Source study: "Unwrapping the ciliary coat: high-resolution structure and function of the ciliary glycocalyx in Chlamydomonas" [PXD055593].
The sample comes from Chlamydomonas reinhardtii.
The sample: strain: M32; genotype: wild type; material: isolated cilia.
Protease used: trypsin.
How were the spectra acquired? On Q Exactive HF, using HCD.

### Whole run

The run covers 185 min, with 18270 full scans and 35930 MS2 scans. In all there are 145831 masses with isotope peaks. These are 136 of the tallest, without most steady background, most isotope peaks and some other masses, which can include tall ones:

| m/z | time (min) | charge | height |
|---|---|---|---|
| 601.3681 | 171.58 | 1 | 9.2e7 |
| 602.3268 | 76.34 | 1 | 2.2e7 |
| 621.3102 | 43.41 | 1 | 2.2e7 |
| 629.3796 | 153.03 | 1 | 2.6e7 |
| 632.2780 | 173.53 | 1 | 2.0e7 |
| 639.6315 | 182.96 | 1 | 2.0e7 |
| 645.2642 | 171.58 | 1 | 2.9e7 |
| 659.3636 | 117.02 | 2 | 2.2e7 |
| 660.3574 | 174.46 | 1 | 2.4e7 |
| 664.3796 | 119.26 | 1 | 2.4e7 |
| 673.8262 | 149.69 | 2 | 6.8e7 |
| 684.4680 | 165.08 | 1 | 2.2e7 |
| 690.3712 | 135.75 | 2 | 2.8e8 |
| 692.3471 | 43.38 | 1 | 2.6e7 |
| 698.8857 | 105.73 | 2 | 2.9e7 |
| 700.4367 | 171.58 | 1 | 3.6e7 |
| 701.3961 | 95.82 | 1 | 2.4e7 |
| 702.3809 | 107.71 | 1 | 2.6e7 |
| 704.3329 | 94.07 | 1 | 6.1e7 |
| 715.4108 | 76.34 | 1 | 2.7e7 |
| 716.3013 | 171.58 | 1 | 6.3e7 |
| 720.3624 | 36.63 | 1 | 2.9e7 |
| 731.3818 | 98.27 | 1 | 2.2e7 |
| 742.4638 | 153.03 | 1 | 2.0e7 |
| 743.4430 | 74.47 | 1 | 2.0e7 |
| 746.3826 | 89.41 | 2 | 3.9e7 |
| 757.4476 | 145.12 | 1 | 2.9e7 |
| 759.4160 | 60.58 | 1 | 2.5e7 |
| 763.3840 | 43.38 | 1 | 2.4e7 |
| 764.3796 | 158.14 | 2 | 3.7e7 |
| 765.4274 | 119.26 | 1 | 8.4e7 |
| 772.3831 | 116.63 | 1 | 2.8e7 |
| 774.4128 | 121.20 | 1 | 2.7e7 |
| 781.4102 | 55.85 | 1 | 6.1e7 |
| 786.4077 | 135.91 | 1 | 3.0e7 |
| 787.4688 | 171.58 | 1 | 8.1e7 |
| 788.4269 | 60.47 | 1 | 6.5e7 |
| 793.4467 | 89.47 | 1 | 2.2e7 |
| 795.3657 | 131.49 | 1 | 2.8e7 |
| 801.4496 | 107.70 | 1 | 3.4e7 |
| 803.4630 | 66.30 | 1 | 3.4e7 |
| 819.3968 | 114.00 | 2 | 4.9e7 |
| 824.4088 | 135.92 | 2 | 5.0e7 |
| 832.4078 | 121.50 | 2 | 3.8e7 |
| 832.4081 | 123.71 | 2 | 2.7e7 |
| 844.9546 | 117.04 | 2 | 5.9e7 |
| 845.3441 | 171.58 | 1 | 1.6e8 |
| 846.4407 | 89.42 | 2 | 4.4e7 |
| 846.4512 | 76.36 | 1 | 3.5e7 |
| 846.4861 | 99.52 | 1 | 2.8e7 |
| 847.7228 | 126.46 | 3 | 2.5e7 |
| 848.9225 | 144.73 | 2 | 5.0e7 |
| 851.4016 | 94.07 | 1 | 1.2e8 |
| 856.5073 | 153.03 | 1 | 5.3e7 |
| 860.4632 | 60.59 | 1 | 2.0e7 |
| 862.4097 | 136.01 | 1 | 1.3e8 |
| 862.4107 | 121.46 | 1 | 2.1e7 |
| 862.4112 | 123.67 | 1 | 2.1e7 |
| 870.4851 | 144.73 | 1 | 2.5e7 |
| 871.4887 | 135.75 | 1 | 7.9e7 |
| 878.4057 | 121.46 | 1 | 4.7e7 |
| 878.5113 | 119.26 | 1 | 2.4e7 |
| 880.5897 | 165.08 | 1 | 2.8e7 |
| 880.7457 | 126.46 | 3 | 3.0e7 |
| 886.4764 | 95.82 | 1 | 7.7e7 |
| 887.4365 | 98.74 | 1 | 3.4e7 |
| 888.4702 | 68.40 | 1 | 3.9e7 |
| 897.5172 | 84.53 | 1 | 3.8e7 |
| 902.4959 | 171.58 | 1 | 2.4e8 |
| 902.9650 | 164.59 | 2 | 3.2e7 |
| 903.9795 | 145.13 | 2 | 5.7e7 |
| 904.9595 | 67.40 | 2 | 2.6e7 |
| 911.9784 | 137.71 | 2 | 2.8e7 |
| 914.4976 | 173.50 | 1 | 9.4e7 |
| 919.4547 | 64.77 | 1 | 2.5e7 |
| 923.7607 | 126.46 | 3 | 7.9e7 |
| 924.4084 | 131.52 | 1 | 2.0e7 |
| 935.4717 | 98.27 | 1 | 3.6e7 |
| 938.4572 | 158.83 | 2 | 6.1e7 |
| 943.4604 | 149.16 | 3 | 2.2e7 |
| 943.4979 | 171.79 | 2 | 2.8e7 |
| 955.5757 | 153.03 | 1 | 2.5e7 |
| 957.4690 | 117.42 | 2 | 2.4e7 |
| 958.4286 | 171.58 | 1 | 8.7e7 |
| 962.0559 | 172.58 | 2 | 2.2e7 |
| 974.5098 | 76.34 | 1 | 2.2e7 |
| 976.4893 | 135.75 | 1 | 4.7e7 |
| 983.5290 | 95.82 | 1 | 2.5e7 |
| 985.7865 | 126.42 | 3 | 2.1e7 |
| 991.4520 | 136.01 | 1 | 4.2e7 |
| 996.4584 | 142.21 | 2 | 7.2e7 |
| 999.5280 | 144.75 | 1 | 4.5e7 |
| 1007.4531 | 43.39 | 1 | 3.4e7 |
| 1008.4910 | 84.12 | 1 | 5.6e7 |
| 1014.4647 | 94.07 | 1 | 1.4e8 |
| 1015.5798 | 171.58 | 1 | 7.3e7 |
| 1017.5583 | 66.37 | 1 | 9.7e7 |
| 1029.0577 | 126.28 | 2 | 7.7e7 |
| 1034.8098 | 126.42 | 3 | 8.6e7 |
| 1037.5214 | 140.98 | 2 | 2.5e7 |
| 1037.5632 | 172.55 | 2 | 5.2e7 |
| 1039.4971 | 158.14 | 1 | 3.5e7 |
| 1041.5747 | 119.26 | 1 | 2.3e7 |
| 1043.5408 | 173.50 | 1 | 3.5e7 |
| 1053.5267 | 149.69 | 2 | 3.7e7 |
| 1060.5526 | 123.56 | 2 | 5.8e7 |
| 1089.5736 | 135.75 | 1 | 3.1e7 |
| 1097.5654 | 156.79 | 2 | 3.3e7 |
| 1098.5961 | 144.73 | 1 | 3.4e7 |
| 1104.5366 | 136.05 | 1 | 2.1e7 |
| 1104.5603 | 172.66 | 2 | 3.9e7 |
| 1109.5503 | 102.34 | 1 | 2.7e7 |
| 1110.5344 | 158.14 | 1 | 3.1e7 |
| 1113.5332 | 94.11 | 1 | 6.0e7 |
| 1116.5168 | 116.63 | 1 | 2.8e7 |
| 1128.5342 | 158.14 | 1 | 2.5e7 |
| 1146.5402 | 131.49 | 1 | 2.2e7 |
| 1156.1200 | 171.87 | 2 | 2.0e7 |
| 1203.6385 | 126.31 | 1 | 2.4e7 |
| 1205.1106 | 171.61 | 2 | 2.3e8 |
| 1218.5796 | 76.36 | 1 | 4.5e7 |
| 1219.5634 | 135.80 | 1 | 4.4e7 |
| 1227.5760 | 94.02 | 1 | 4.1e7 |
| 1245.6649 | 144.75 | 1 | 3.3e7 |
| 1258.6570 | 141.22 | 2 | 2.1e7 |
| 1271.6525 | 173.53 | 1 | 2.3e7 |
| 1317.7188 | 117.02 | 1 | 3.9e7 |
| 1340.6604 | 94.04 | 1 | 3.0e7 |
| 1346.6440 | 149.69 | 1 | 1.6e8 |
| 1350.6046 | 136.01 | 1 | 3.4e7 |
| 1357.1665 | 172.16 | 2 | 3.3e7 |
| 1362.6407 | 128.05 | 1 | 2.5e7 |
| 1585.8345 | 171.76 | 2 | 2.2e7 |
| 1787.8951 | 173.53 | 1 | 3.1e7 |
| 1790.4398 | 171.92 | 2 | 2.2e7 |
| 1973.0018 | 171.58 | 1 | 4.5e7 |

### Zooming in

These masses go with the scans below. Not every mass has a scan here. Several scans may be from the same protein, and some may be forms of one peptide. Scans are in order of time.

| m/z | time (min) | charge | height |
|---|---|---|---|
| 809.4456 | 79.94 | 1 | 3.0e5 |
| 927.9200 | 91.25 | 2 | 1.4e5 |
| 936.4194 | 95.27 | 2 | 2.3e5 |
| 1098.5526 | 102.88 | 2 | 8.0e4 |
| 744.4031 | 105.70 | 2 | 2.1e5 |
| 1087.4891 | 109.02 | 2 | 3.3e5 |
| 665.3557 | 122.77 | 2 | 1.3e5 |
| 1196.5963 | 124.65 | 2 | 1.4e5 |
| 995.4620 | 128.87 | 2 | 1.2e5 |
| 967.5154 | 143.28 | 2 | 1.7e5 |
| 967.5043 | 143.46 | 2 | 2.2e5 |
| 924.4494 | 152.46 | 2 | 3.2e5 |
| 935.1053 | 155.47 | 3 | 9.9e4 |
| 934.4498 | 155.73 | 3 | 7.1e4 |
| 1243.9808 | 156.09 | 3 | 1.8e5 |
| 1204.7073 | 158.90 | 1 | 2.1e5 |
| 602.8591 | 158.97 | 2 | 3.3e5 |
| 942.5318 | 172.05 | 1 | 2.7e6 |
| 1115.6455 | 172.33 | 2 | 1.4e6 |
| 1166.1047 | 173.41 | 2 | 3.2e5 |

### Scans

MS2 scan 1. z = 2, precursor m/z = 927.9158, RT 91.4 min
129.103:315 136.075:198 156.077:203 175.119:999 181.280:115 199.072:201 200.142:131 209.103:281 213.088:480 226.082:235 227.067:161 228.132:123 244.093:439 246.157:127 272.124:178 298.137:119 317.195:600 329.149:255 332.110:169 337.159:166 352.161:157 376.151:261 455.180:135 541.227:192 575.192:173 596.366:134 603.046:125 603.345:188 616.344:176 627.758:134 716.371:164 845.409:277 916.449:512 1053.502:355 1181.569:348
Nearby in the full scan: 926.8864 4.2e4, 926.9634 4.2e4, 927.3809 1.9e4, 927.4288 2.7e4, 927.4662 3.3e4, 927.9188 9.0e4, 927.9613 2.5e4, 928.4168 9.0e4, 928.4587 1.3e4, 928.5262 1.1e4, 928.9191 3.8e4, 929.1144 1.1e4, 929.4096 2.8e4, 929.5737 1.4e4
Possible identities:
  NESEDVGAHAEAAAADAAR | 0.99
Fragment assignments: y(1) = 175.119, y(2) = 246.157, y(3) = 317.195, y(8) = 716.371, y(9) = 845.409, y(10) = 916.449, y(11) = 1053.502, y(13) = 1181.569, b(2) = 244.093, b(5) = 575.192, b(2)-H2O = 226.082, b(2)-NH3 = 227.067, internal AH = 209.103, internal VGA = 228.132, internal DVG = 272.124, internal SED = 332.110

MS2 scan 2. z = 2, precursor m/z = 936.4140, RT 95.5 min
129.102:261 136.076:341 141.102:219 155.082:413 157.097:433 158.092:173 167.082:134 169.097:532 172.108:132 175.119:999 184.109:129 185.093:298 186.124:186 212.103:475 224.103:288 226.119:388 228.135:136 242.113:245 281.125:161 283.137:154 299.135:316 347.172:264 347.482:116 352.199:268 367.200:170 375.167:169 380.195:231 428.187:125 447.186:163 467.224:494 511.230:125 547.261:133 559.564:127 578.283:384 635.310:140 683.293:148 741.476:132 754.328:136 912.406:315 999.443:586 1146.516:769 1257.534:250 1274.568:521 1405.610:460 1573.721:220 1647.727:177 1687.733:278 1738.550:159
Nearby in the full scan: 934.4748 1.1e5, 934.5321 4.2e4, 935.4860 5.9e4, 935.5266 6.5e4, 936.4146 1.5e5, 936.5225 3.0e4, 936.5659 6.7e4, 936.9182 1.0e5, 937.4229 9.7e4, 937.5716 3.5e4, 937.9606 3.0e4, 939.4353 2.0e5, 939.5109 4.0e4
Possible identities:
  SPGGPAMQFSGTASEYER | 0.99
Fragment assignments: y(1) = 175.119, y(5) = 683.293, y(6) = 754.328, y(8) = 912.406, y(9) = 999.443, y(10) = 1146.516, y(11) = 1274.568, y(14) = 1573.721, y(16) = 1687.733, b(2) = 185.093, b(3) = 242.113, b(4) = 299.135, b(6) = 467.224, b(15) = 1405.610, y(1)-NH3 = 158.092, y(11)-NH3 = 1257.534, b(2)-H2O = 167.082, b(3)-H2O = 224.103, b(4)-H2O = 281.125, a(2) = 157.097, internal PA-CO = 141.102, internal PG = 155.082, internal PA = 169.097, internal PGG = 212.103, internal GPA = 226.119, internal PGGPA = 380.195, internal PGGPAM = 511.230, immonium Y = 136.076

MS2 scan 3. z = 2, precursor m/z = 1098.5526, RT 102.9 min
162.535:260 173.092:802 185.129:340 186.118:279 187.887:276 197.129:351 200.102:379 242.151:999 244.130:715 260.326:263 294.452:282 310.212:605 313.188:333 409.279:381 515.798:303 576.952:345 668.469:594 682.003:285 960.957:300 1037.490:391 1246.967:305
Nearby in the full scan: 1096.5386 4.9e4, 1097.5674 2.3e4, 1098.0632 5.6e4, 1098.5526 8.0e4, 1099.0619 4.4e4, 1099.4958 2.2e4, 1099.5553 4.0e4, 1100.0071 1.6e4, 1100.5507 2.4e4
Possible identities:
  TAAAQQGGDGDNDGAQAPVLVLK | 0.60
Fragment assignments: y(6) = 668.469, b(2) = 173.092, b(3) = 244.130, internal PVL = 310.212, internal PVLV = 409.279

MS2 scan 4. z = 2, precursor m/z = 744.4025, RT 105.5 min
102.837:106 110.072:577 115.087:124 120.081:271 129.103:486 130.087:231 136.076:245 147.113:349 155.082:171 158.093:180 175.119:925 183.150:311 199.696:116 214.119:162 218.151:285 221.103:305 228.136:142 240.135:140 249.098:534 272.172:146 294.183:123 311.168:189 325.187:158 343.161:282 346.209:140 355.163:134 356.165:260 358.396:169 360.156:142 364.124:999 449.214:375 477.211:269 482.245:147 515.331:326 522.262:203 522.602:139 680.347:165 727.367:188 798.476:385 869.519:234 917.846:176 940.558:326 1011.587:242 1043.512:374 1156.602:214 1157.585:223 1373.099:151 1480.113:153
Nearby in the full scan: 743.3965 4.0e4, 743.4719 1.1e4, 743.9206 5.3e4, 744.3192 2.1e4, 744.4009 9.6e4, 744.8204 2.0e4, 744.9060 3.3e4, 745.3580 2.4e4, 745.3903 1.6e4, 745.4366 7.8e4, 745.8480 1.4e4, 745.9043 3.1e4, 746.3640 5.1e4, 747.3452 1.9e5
Possible identities:
  [-17.0265]-QHDIAAAPAAATVLR | 0.99
Fragment assignments: y(1) = 175.119, y(8) = 798.476, y(9) = 869.519, y(10) = 940.558, y(11) = 1011.587, b(2) = 249.098, b(3) = 364.124, b(4) = 477.211, y(1)-NH3 = 158.093, a(2) = 221.103, a(4) = 449.214, internal AAA = 214.119, internal AAP = 240.135, immonium H = 110.072

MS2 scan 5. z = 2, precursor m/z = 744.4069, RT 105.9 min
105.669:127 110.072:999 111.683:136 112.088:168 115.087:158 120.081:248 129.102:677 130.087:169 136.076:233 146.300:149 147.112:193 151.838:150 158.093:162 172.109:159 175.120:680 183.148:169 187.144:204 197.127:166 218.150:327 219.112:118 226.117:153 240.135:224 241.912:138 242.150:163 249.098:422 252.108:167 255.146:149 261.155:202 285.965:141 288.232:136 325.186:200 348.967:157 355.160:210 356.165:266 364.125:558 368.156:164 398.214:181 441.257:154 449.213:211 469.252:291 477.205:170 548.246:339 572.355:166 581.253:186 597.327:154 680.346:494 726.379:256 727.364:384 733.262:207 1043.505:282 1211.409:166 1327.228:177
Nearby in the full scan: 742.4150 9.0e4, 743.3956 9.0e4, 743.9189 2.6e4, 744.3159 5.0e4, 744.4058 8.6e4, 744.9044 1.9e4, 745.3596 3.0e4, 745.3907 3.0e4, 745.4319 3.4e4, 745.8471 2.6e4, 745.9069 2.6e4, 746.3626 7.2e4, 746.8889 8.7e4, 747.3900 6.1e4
Same precursor as scan 4 and at about the same time. Shared peaks include scan 4's b(2), b(3), b(4) and y(1).
Possible identities:
  [-17.0265]-QHDIAAAPAAATVLR | 0.70
  RRTSLFANTFFK | 0.05
The evidence is split between these peptides.
Fragment assignments, taking the likeliest candidate: y(1) = 175.120, b(2) = 249.098, b(3) = 364.125, b(4) = 477.205, b(5) = 548.246, y(1)-NH3 = 158.093, a(4) = 449.213, internal AAP = 240.135, immonium H = 110.072, immonium R-NH3 = 112.088

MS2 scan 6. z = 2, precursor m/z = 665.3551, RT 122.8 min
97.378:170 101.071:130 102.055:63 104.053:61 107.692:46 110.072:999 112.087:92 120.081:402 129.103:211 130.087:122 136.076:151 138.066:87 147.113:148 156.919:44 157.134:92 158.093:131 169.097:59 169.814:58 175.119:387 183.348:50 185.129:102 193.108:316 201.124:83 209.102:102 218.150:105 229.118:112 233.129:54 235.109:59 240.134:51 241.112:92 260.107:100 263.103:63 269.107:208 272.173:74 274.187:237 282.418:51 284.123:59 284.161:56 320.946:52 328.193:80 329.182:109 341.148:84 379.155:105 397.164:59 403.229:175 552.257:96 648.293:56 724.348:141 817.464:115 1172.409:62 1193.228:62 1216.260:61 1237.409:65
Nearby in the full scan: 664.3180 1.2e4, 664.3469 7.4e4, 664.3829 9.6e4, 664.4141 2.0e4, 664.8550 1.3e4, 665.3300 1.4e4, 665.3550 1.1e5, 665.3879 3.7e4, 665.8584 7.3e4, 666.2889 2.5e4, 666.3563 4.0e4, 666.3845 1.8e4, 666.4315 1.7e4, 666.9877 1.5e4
Possible identities:
  HMQVLDFIQAK | 0.99
Fragment assignments: y(1) = 147.113, y(2) = 218.150, b(2) = 269.107, b(3) = 397.164, b(6) = 724.348, y(1)-H2O = 129.103, y(1)-NH3 = 130.087, y(2)-NH3 = 201.124, y(3)-NH3 = 329.182, b(3)-H2O = 379.155, a(2) = 241.112, immonium Q = 101.071, immonium M = 104.053, immonium H = 110.072, immonium F = 120.081

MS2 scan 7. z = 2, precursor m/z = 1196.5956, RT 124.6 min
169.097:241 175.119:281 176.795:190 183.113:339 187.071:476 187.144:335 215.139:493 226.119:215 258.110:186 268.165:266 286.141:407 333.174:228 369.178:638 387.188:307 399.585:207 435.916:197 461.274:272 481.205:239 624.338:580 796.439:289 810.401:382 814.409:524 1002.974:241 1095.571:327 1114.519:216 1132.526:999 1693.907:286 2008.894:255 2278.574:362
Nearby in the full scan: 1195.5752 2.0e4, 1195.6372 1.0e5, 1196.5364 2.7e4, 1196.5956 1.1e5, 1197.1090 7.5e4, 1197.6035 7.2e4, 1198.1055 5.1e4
Possible identities:
  GEVTLEAEGSGPAVLTAGEYSGAVK | 0.90
Fragment assignments: y(5) = 461.274, y(6) = 624.338, y(8) = 810.401, y(11) = 1095.571, b(2) = 187.071, b(3) = 286.141, b(4) = 387.188, b(4)-H2O = 369.178, internal GPA = 226.119, internal AEG = 258.110, internal PAV = 268.165

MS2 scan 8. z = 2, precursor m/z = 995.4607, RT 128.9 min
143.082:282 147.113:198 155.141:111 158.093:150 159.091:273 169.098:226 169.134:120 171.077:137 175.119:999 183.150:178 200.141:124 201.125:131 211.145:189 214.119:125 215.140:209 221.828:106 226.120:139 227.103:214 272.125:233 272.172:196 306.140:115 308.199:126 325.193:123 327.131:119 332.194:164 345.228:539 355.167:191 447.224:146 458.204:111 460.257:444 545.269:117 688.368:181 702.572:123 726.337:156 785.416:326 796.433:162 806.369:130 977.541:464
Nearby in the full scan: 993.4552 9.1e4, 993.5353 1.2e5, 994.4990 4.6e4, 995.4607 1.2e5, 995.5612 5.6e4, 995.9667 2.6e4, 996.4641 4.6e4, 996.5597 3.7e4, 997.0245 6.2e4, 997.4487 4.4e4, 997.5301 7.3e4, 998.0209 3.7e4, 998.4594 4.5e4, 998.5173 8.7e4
Possible identities:
  AAEWAADAAAAC[+57.0215]AAAAVDNAK as its M+1 isotope | 0.85
Fragment assignments: y(1) = 147.113, y(3) = 332.194, y(4) = 447.224, y(7) = 688.368, b(2) = 143.082, b(3) = 272.125, b(4) = 458.204, y(2)-H2O = 200.141, y(2)-NH3 = 201.125, internal AAA = 214.119, immonium W = 159.091

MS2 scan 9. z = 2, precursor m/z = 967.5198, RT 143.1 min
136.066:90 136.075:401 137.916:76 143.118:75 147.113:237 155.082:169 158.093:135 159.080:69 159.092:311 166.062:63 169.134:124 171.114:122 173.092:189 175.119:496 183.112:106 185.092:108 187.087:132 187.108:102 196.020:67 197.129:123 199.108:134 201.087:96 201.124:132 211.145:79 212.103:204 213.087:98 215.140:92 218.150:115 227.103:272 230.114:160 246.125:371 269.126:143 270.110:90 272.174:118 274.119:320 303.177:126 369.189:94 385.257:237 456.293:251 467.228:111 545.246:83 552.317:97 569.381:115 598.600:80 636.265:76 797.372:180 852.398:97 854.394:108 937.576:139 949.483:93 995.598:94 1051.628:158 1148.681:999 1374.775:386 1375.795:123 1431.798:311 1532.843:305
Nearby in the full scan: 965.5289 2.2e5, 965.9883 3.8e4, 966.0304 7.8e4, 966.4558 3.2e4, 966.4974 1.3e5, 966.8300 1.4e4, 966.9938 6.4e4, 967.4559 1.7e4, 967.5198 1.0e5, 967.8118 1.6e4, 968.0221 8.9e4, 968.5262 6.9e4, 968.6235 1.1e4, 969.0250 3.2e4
Possible identities:
  SWQTGPEPGGPGTLLAPLR | 0.99
Fragment assignments: y(1) = 175.119, y(3) = 385.257, y(4) = 456.293, y(5) = 569.381, y(9) = 937.576, y(11) = 1051.628, y(12) = 1148.681, y(14) = 1374.775, y(15) = 1431.798, y(16) = 1532.843, b(2) = 274.119, y(1)-NH3 = 158.093, a(2) = 246.125, internal GP = 155.082, internal TL-H2O = 197.129, internal PE-CO = 199.108, internal PL = 211.145, internal PGG = 212.103, internal TL = 215.140, internal PE = 227.103, internal QT = 230.114, internal GGPG = 269.126, internal PGGPGT = 467.228, immonium W = 159.092

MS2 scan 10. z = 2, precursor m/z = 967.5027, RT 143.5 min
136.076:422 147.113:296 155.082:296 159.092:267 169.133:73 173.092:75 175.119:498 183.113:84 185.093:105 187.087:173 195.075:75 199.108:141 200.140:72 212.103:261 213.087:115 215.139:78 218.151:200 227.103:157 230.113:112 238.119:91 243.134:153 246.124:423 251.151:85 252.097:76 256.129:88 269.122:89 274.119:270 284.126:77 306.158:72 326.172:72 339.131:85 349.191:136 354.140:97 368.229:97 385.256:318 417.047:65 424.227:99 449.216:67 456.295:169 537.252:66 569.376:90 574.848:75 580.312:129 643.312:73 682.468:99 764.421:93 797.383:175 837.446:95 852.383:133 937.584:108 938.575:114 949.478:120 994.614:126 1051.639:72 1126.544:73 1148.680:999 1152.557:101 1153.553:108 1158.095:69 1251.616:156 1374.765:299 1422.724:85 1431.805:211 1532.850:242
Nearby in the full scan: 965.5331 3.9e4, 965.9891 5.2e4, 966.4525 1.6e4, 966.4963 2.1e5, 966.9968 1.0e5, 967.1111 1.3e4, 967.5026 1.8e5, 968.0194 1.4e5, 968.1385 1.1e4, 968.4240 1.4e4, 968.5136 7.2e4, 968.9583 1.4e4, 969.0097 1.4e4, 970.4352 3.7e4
Same precursor as scan 9 and at about the same time. The peaks in common include scan 9's y(4), y(5), y(9), y(11), y(12), y(14), y(15) and y(16).
Possible identities:
  SWQTGPEPGGPGTLLAPLR | 0.90
Fragment assignments: y(1) = 175.119, y(3) = 385.256, y(4) = 456.295, y(5) = 569.376, y(6) = 682.468, y(9) = 937.584, y(10) = 994.614, y(11) = 1051.639, y(12) = 1148.680, y(12)^2+ = 574.848, y(14) = 1374.765, y(15) = 1431.805, y(16) = 1532.850, b(2) = 274.119, y(3)-NH3 = 368.229, a(2) = 246.124, internal GP = 155.082, internal PE-CO = 199.108, internal PGG = 212.103, internal TL = 215.139, internal PE = 227.103, internal QT = 230.113, internal TGP-H2O = 238.119, internal TGP = 256.129, internal GPE = 284.126, immonium W = 159.092

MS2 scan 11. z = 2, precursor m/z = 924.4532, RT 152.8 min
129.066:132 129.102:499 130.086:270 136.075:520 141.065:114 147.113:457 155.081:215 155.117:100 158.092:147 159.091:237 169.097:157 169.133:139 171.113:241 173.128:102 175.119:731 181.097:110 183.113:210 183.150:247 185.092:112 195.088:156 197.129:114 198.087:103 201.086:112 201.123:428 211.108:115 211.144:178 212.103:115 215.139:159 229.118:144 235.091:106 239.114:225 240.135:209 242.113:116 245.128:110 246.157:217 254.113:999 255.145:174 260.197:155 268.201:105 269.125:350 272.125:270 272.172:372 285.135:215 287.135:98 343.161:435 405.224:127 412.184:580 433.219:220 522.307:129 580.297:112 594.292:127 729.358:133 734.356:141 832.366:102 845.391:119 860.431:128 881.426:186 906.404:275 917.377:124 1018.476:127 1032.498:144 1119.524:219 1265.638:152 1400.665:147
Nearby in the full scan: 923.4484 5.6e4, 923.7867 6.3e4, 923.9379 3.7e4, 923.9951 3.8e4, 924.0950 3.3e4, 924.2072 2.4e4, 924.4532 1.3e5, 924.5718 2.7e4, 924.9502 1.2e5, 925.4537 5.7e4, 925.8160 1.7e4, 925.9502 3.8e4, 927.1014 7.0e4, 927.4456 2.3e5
Possible identities:
  [+42.0106]-TQASLWTHFTEDELK | 0.99
Fragment assignments: y(1) = 147.113, y(2) = 260.197, y(6) = 734.356, y(7) = 881.426, y(8) = 1018.476, y(9) = 1119.524, b(2) = 272.125, b(3) = 343.161, b(6) = 729.358, y(1)-H2O = 129.102, y(1)-NH3 = 130.086, b(2)-H2O = 254.113, b(4)-H2O = 412.184, internal QAS-H2O = 269.125, internal QAS = 287.135, immonium W = 159.091

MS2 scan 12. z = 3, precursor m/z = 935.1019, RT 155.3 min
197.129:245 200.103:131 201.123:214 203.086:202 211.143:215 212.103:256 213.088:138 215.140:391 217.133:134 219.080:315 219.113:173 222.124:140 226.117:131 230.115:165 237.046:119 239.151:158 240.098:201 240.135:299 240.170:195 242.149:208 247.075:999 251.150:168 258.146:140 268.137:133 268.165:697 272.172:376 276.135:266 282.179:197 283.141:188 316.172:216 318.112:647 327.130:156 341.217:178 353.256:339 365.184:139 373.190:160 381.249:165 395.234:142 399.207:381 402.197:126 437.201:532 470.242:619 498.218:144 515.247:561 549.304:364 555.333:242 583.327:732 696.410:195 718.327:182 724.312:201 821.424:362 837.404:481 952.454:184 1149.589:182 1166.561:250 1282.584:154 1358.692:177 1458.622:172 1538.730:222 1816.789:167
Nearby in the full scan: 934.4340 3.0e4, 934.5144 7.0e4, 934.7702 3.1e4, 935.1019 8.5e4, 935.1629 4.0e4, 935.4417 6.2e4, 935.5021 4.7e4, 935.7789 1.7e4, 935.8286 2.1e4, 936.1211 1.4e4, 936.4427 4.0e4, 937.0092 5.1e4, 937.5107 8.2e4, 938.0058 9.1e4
Possible identities:
  MDAFQTAIEQQKEDTLDITADMMR as its M+2 isotope | 0.75
  MDAFQ[+0.9840]TAIEQQKEDTLDITADMMR as its M+1 isotope | 0.05
Either deamidation, or the instrument picked a heavier isotope.
Fragment assignments, taking the likeliest candidate: y(3) = 437.201, y(6) = 724.312, y(7) = 837.404, y(10) = 1166.561, y(13) = 1538.730, b(2) = 247.075, b(3) = 318.112, a(2) = 219.080

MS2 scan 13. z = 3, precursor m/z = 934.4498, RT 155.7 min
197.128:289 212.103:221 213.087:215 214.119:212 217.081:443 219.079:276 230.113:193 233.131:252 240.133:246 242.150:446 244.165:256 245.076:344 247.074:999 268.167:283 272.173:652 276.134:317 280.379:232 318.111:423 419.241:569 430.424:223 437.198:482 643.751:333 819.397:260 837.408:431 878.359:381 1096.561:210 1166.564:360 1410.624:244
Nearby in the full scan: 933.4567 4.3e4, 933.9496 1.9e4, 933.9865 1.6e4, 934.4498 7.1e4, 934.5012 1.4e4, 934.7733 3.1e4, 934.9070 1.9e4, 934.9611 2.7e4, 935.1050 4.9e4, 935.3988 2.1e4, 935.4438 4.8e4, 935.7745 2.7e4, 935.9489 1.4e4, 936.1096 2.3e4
Possible identities:
  MDAFQTAIEQQKEDTLDITADMMR | 0.85
Fragment assignments: y(3) = 437.198, y(7) = 837.408, y(10) = 1166.564, y(12) = 1410.624, b(2) = 247.074, b(3) = 318.111, y(7)-H2O = 819.397, a(2) = 219.079

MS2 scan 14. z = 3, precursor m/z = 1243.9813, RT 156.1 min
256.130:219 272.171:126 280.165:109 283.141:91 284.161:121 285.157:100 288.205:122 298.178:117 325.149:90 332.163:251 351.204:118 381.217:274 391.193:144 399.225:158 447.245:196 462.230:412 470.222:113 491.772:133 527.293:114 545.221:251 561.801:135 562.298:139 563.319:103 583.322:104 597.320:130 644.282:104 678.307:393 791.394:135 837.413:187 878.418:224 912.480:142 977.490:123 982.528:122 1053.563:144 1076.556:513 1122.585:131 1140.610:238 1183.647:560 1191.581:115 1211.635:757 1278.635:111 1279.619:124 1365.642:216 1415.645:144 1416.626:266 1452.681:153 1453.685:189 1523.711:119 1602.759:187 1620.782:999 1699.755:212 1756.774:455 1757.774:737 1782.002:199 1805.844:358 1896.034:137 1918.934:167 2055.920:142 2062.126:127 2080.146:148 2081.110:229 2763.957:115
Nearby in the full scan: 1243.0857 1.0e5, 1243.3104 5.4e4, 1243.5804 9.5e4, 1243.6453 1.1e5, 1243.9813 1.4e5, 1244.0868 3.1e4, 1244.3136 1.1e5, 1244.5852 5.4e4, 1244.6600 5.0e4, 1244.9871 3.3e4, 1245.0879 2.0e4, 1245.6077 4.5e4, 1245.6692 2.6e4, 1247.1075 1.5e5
Possible identities:
  LRPESAVSAAASAPSLTSLLGQPASSSDVVSISEASER as its M+2 isotope | 0.99
Fragment assignments: y(3) = 391.193, y(4) = 462.230, y(6) = 678.307, y(7) = 791.394, y(8) = 878.418, y(9) = 977.490, y(10) = 1076.556, y(11) = 1191.581, y(12) = 1278.635, y(13) = 1365.642, y(14) = 1452.681, y(15) = 1523.711, y(16) = 1620.782, y(18) = 1805.844, y(19) = 1918.934, b(5) = 583.322, b(10) = 982.528, b(10)^2+ = 491.772, b(11) = 1053.563, b(11)^2+ = 527.293, b(12) = 1140.610, b(13) = 1211.635, y(16)-H2O = 1602.759, b(9)-H2O^2+ = 447.245, b(12)-H2O = 1122.585, b(12)-H2O^2+ = 561.801, b(12)-NH3^2+ = 562.298, b(13)-H2O^2+ = 597.320, a(13) = 1183.647, internal SAP = 256.130, internal PSL-H2O = 280.165, internal GQP = 283.141, internal PSL = 298.178, internal PSLT = 399.225, internal PASSSD = 545.221, y(14) isotope = 1453.685

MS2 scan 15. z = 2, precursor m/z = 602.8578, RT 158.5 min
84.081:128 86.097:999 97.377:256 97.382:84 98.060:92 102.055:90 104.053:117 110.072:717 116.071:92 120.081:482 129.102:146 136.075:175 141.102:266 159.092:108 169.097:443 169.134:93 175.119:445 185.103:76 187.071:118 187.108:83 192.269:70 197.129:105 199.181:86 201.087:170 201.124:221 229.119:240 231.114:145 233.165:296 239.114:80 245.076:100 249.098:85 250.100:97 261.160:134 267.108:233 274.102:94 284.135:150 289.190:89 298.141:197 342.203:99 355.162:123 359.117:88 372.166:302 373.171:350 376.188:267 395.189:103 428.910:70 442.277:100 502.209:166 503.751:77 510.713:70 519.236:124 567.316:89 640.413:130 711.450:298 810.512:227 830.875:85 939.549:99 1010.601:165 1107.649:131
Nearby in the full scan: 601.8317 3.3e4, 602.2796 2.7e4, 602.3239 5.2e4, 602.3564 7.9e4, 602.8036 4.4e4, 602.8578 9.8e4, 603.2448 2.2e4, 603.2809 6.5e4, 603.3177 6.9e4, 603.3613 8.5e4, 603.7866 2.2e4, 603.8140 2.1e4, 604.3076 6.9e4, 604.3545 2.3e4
Possible identities:
  PPAEVAVVPVAR | 0.99
Fragment assignments: y(1) = 175.119, y(4) = 442.277, y(6) = 640.413, y(7) = 711.450, y(8) = 810.512, y(9) = 939.549, y(10) = 1010.601, y(11) = 1107.649, b(4) = 395.189, immonium E = 102.055

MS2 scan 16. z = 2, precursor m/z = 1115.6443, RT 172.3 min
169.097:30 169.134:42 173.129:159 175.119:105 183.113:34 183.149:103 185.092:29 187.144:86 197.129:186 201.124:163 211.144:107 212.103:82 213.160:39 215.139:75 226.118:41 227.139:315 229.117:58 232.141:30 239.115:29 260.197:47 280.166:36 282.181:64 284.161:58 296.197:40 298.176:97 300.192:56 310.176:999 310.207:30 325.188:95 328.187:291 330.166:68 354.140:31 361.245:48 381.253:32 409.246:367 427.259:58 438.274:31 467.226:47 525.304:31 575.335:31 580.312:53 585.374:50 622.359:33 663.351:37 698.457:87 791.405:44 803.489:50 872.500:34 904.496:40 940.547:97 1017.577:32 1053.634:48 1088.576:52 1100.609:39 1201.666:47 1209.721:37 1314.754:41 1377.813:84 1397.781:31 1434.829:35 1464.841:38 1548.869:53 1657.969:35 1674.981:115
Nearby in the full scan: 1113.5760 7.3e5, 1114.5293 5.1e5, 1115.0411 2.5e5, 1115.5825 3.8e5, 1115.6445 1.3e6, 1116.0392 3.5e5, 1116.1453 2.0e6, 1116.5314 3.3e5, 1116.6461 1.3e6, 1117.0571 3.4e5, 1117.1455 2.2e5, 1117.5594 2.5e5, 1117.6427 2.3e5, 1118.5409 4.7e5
Possible identities:
  [+42.0106]-ALTVEPLSPNLLHTDLLTIK | 0.99
Fragment assignments: y(2) = 260.197, y(3) = 361.245, y(7) = 803.489, y(8) = 940.547, y(9) = 1053.634, y(12) = 1377.813, y(13) = 1464.841, y(15) = 1674.981, b(2) = 227.139, b(3) = 328.187, b(4) = 427.259, y(15)-NH3 = 1657.969, b(3)-H2O = 310.176, b(4)-H2O = 409.246, a(3) = 300.192, internal TV-CO = 173.129, internal TV-H2O = 183.113, internal PL-CO = 183.149, internal SP = 185.092, internal LT-CO = 187.144, internal LT-H2O = 197.129, internal TV = 201.124, internal PL = 211.144, internal PN = 212.103, internal LT = 215.139, internal VE = 229.117, internal HT = 239.115, internal PLS-H2O = 280.166, internal PLS = 298.176, internal PNL = 325.188, internal TVE = 330.166, internal HTD = 354.140, internal PNLL = 438.274, internal LHTD = 467.226, internal PLSPNL = 622.359
Likely interfering peptide: VSLGNVLGGPQPVSLDIPLISR [z=2] - y(1) = 175.119, y(5) = 585.374, y(6) = 698.457, y(11) = 1209.721, y(13) = 1434.829, y(15) = 1548.869

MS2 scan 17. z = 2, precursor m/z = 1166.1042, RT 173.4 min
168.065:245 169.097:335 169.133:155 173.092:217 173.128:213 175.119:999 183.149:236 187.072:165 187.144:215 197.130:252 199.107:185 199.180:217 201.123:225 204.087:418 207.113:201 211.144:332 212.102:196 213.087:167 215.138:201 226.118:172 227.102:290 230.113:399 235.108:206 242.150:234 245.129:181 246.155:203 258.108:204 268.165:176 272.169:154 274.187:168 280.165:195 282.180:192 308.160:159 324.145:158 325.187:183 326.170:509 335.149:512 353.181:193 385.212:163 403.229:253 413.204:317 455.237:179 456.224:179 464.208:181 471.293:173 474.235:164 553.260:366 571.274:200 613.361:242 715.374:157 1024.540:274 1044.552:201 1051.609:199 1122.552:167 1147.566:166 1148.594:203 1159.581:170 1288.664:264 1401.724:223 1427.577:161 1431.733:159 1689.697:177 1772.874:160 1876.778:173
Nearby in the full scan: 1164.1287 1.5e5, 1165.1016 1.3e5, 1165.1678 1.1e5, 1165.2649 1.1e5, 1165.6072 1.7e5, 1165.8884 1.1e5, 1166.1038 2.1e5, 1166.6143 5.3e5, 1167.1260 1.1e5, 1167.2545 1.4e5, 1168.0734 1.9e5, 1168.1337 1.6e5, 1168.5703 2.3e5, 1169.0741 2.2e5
Possible identities:
  AAATATAEELLQ[+0.9840]DAAAAAAVMAAAR as its M+1 isotope | 0.25
  AAATATAEELLQDAAAAAAVMAAAR as its M+2 isotope | 0.15
Either deamidation, or the instrument picked a heavier isotope.
Fragment assignments, taking the likeliest candidate: y(1) = 175.119, y(2) = 246.155, y(12) = 1044.552, y(13) = 1159.581, y(15) = 1401.724, y(18) = 1772.874, b(11)-H2O = 1024.540

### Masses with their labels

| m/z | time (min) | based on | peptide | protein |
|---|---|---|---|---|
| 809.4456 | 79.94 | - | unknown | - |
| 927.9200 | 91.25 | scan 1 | NESEDVGAHAEAAAADAAR | Uncharacterized protein (A0A2K3CT47) |
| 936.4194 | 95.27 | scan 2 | SPGGPAMQFSGTASEYER | Uncharacterized protein (A0A2K3CT47) |
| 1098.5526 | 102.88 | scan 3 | TAAAQQGGDGDNDGAQAPVLVLK (uncertain) | Uncharacterized protein (A0A2K3CT47), if the peptide is right |
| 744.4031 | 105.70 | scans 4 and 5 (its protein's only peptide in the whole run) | [-17.0265]-QHDIAAAPAAATVLR | Nephrocystin 3-like N-terminal domain-containing protein (A0A2K3DUD7) (rests on one peptide) |
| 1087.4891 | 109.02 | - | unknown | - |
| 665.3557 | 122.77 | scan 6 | HMQVLDFIQAK | Uncharacterized protein (A8JCZ9) |
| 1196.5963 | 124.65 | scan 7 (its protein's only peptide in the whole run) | GEVTLEAEGSGPAVLTAGEYSGAVK | UTP--glucose-1-phosphate uridylyltransferase (A8ITF3) (rests on one peptide) |
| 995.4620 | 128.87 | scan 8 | AAEWAADAAAAC[+57.0215]AAAAVDNAK as its M+1 isotope | Uncharacterized protein (A0A2K3CT47) |
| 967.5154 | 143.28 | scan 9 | SWQTGPEPGGPGTLLAPLR | Uncharacterized protein (A0A2K3CT47) |
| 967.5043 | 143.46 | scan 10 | SWQTGPEPGGPGTLLAPLR | Uncharacterized protein (A0A2K3CT47) |
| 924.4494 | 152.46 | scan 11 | [+42.0106]-TQASLWTHFTEDELK | Central apparatus associated protein C1a-32 (Q45QX5) |
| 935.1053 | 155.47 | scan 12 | MDAFQTAIEQQKEDTLDITADMMR as its M+2 isotope (uncertain) | Dynein regulatory complex protein 12 (A0A2K3DW17), if the peptide is right |
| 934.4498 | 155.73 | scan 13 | MDAFQTAIEQQKEDTLDITADMMR | Dynein regulatory complex protein 12 (A0A2K3DW17) |
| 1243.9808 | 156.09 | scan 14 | LRPESAVSAAASAPSLTSLLGQPASSSDVVSISEASER as its M+2 isotope | Uncharacterized protein (A0A2K3CT47) |
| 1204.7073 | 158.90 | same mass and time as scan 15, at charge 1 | PPAEVAVVPVAR | Uncharacterized protein (A0A2K3CT47) |
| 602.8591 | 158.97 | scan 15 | PPAEVAVVPVAR | Uncharacterized protein (A0A2K3CT47) |
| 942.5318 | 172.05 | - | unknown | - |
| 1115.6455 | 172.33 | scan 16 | [+42.0106]-ALTVEPLSPNLLHTDLLTIK | Uncharacterized protein (A8JCZ9) |
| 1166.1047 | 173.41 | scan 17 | AAATATAEELLQ[+0.9840]DAAAAAAVMAAAR as its M+1 isotope (only a guess) | Uncharacterized protein (A0A2K3CT47), if the peptide is right |

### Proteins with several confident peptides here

- Scans 1, 2, 8, 9, 10, 14 and 15: 6 peptides of Uncharacterized protein (CHLRE_16g654800v5, A0A2K3CT47). These scans cover residues 147-164, 948-959, 1083-1101, 1527-1564 and 2447-2486 of its 3392 residues. Scans 3 and 17 may belong here too.
- Scans 6 and 16: 2 peptides of Uncharacterized protein (CHLRE_01g009800v5, A8JCZ9). These scans cover residues 2-21 and 161-171 of its 447 residues.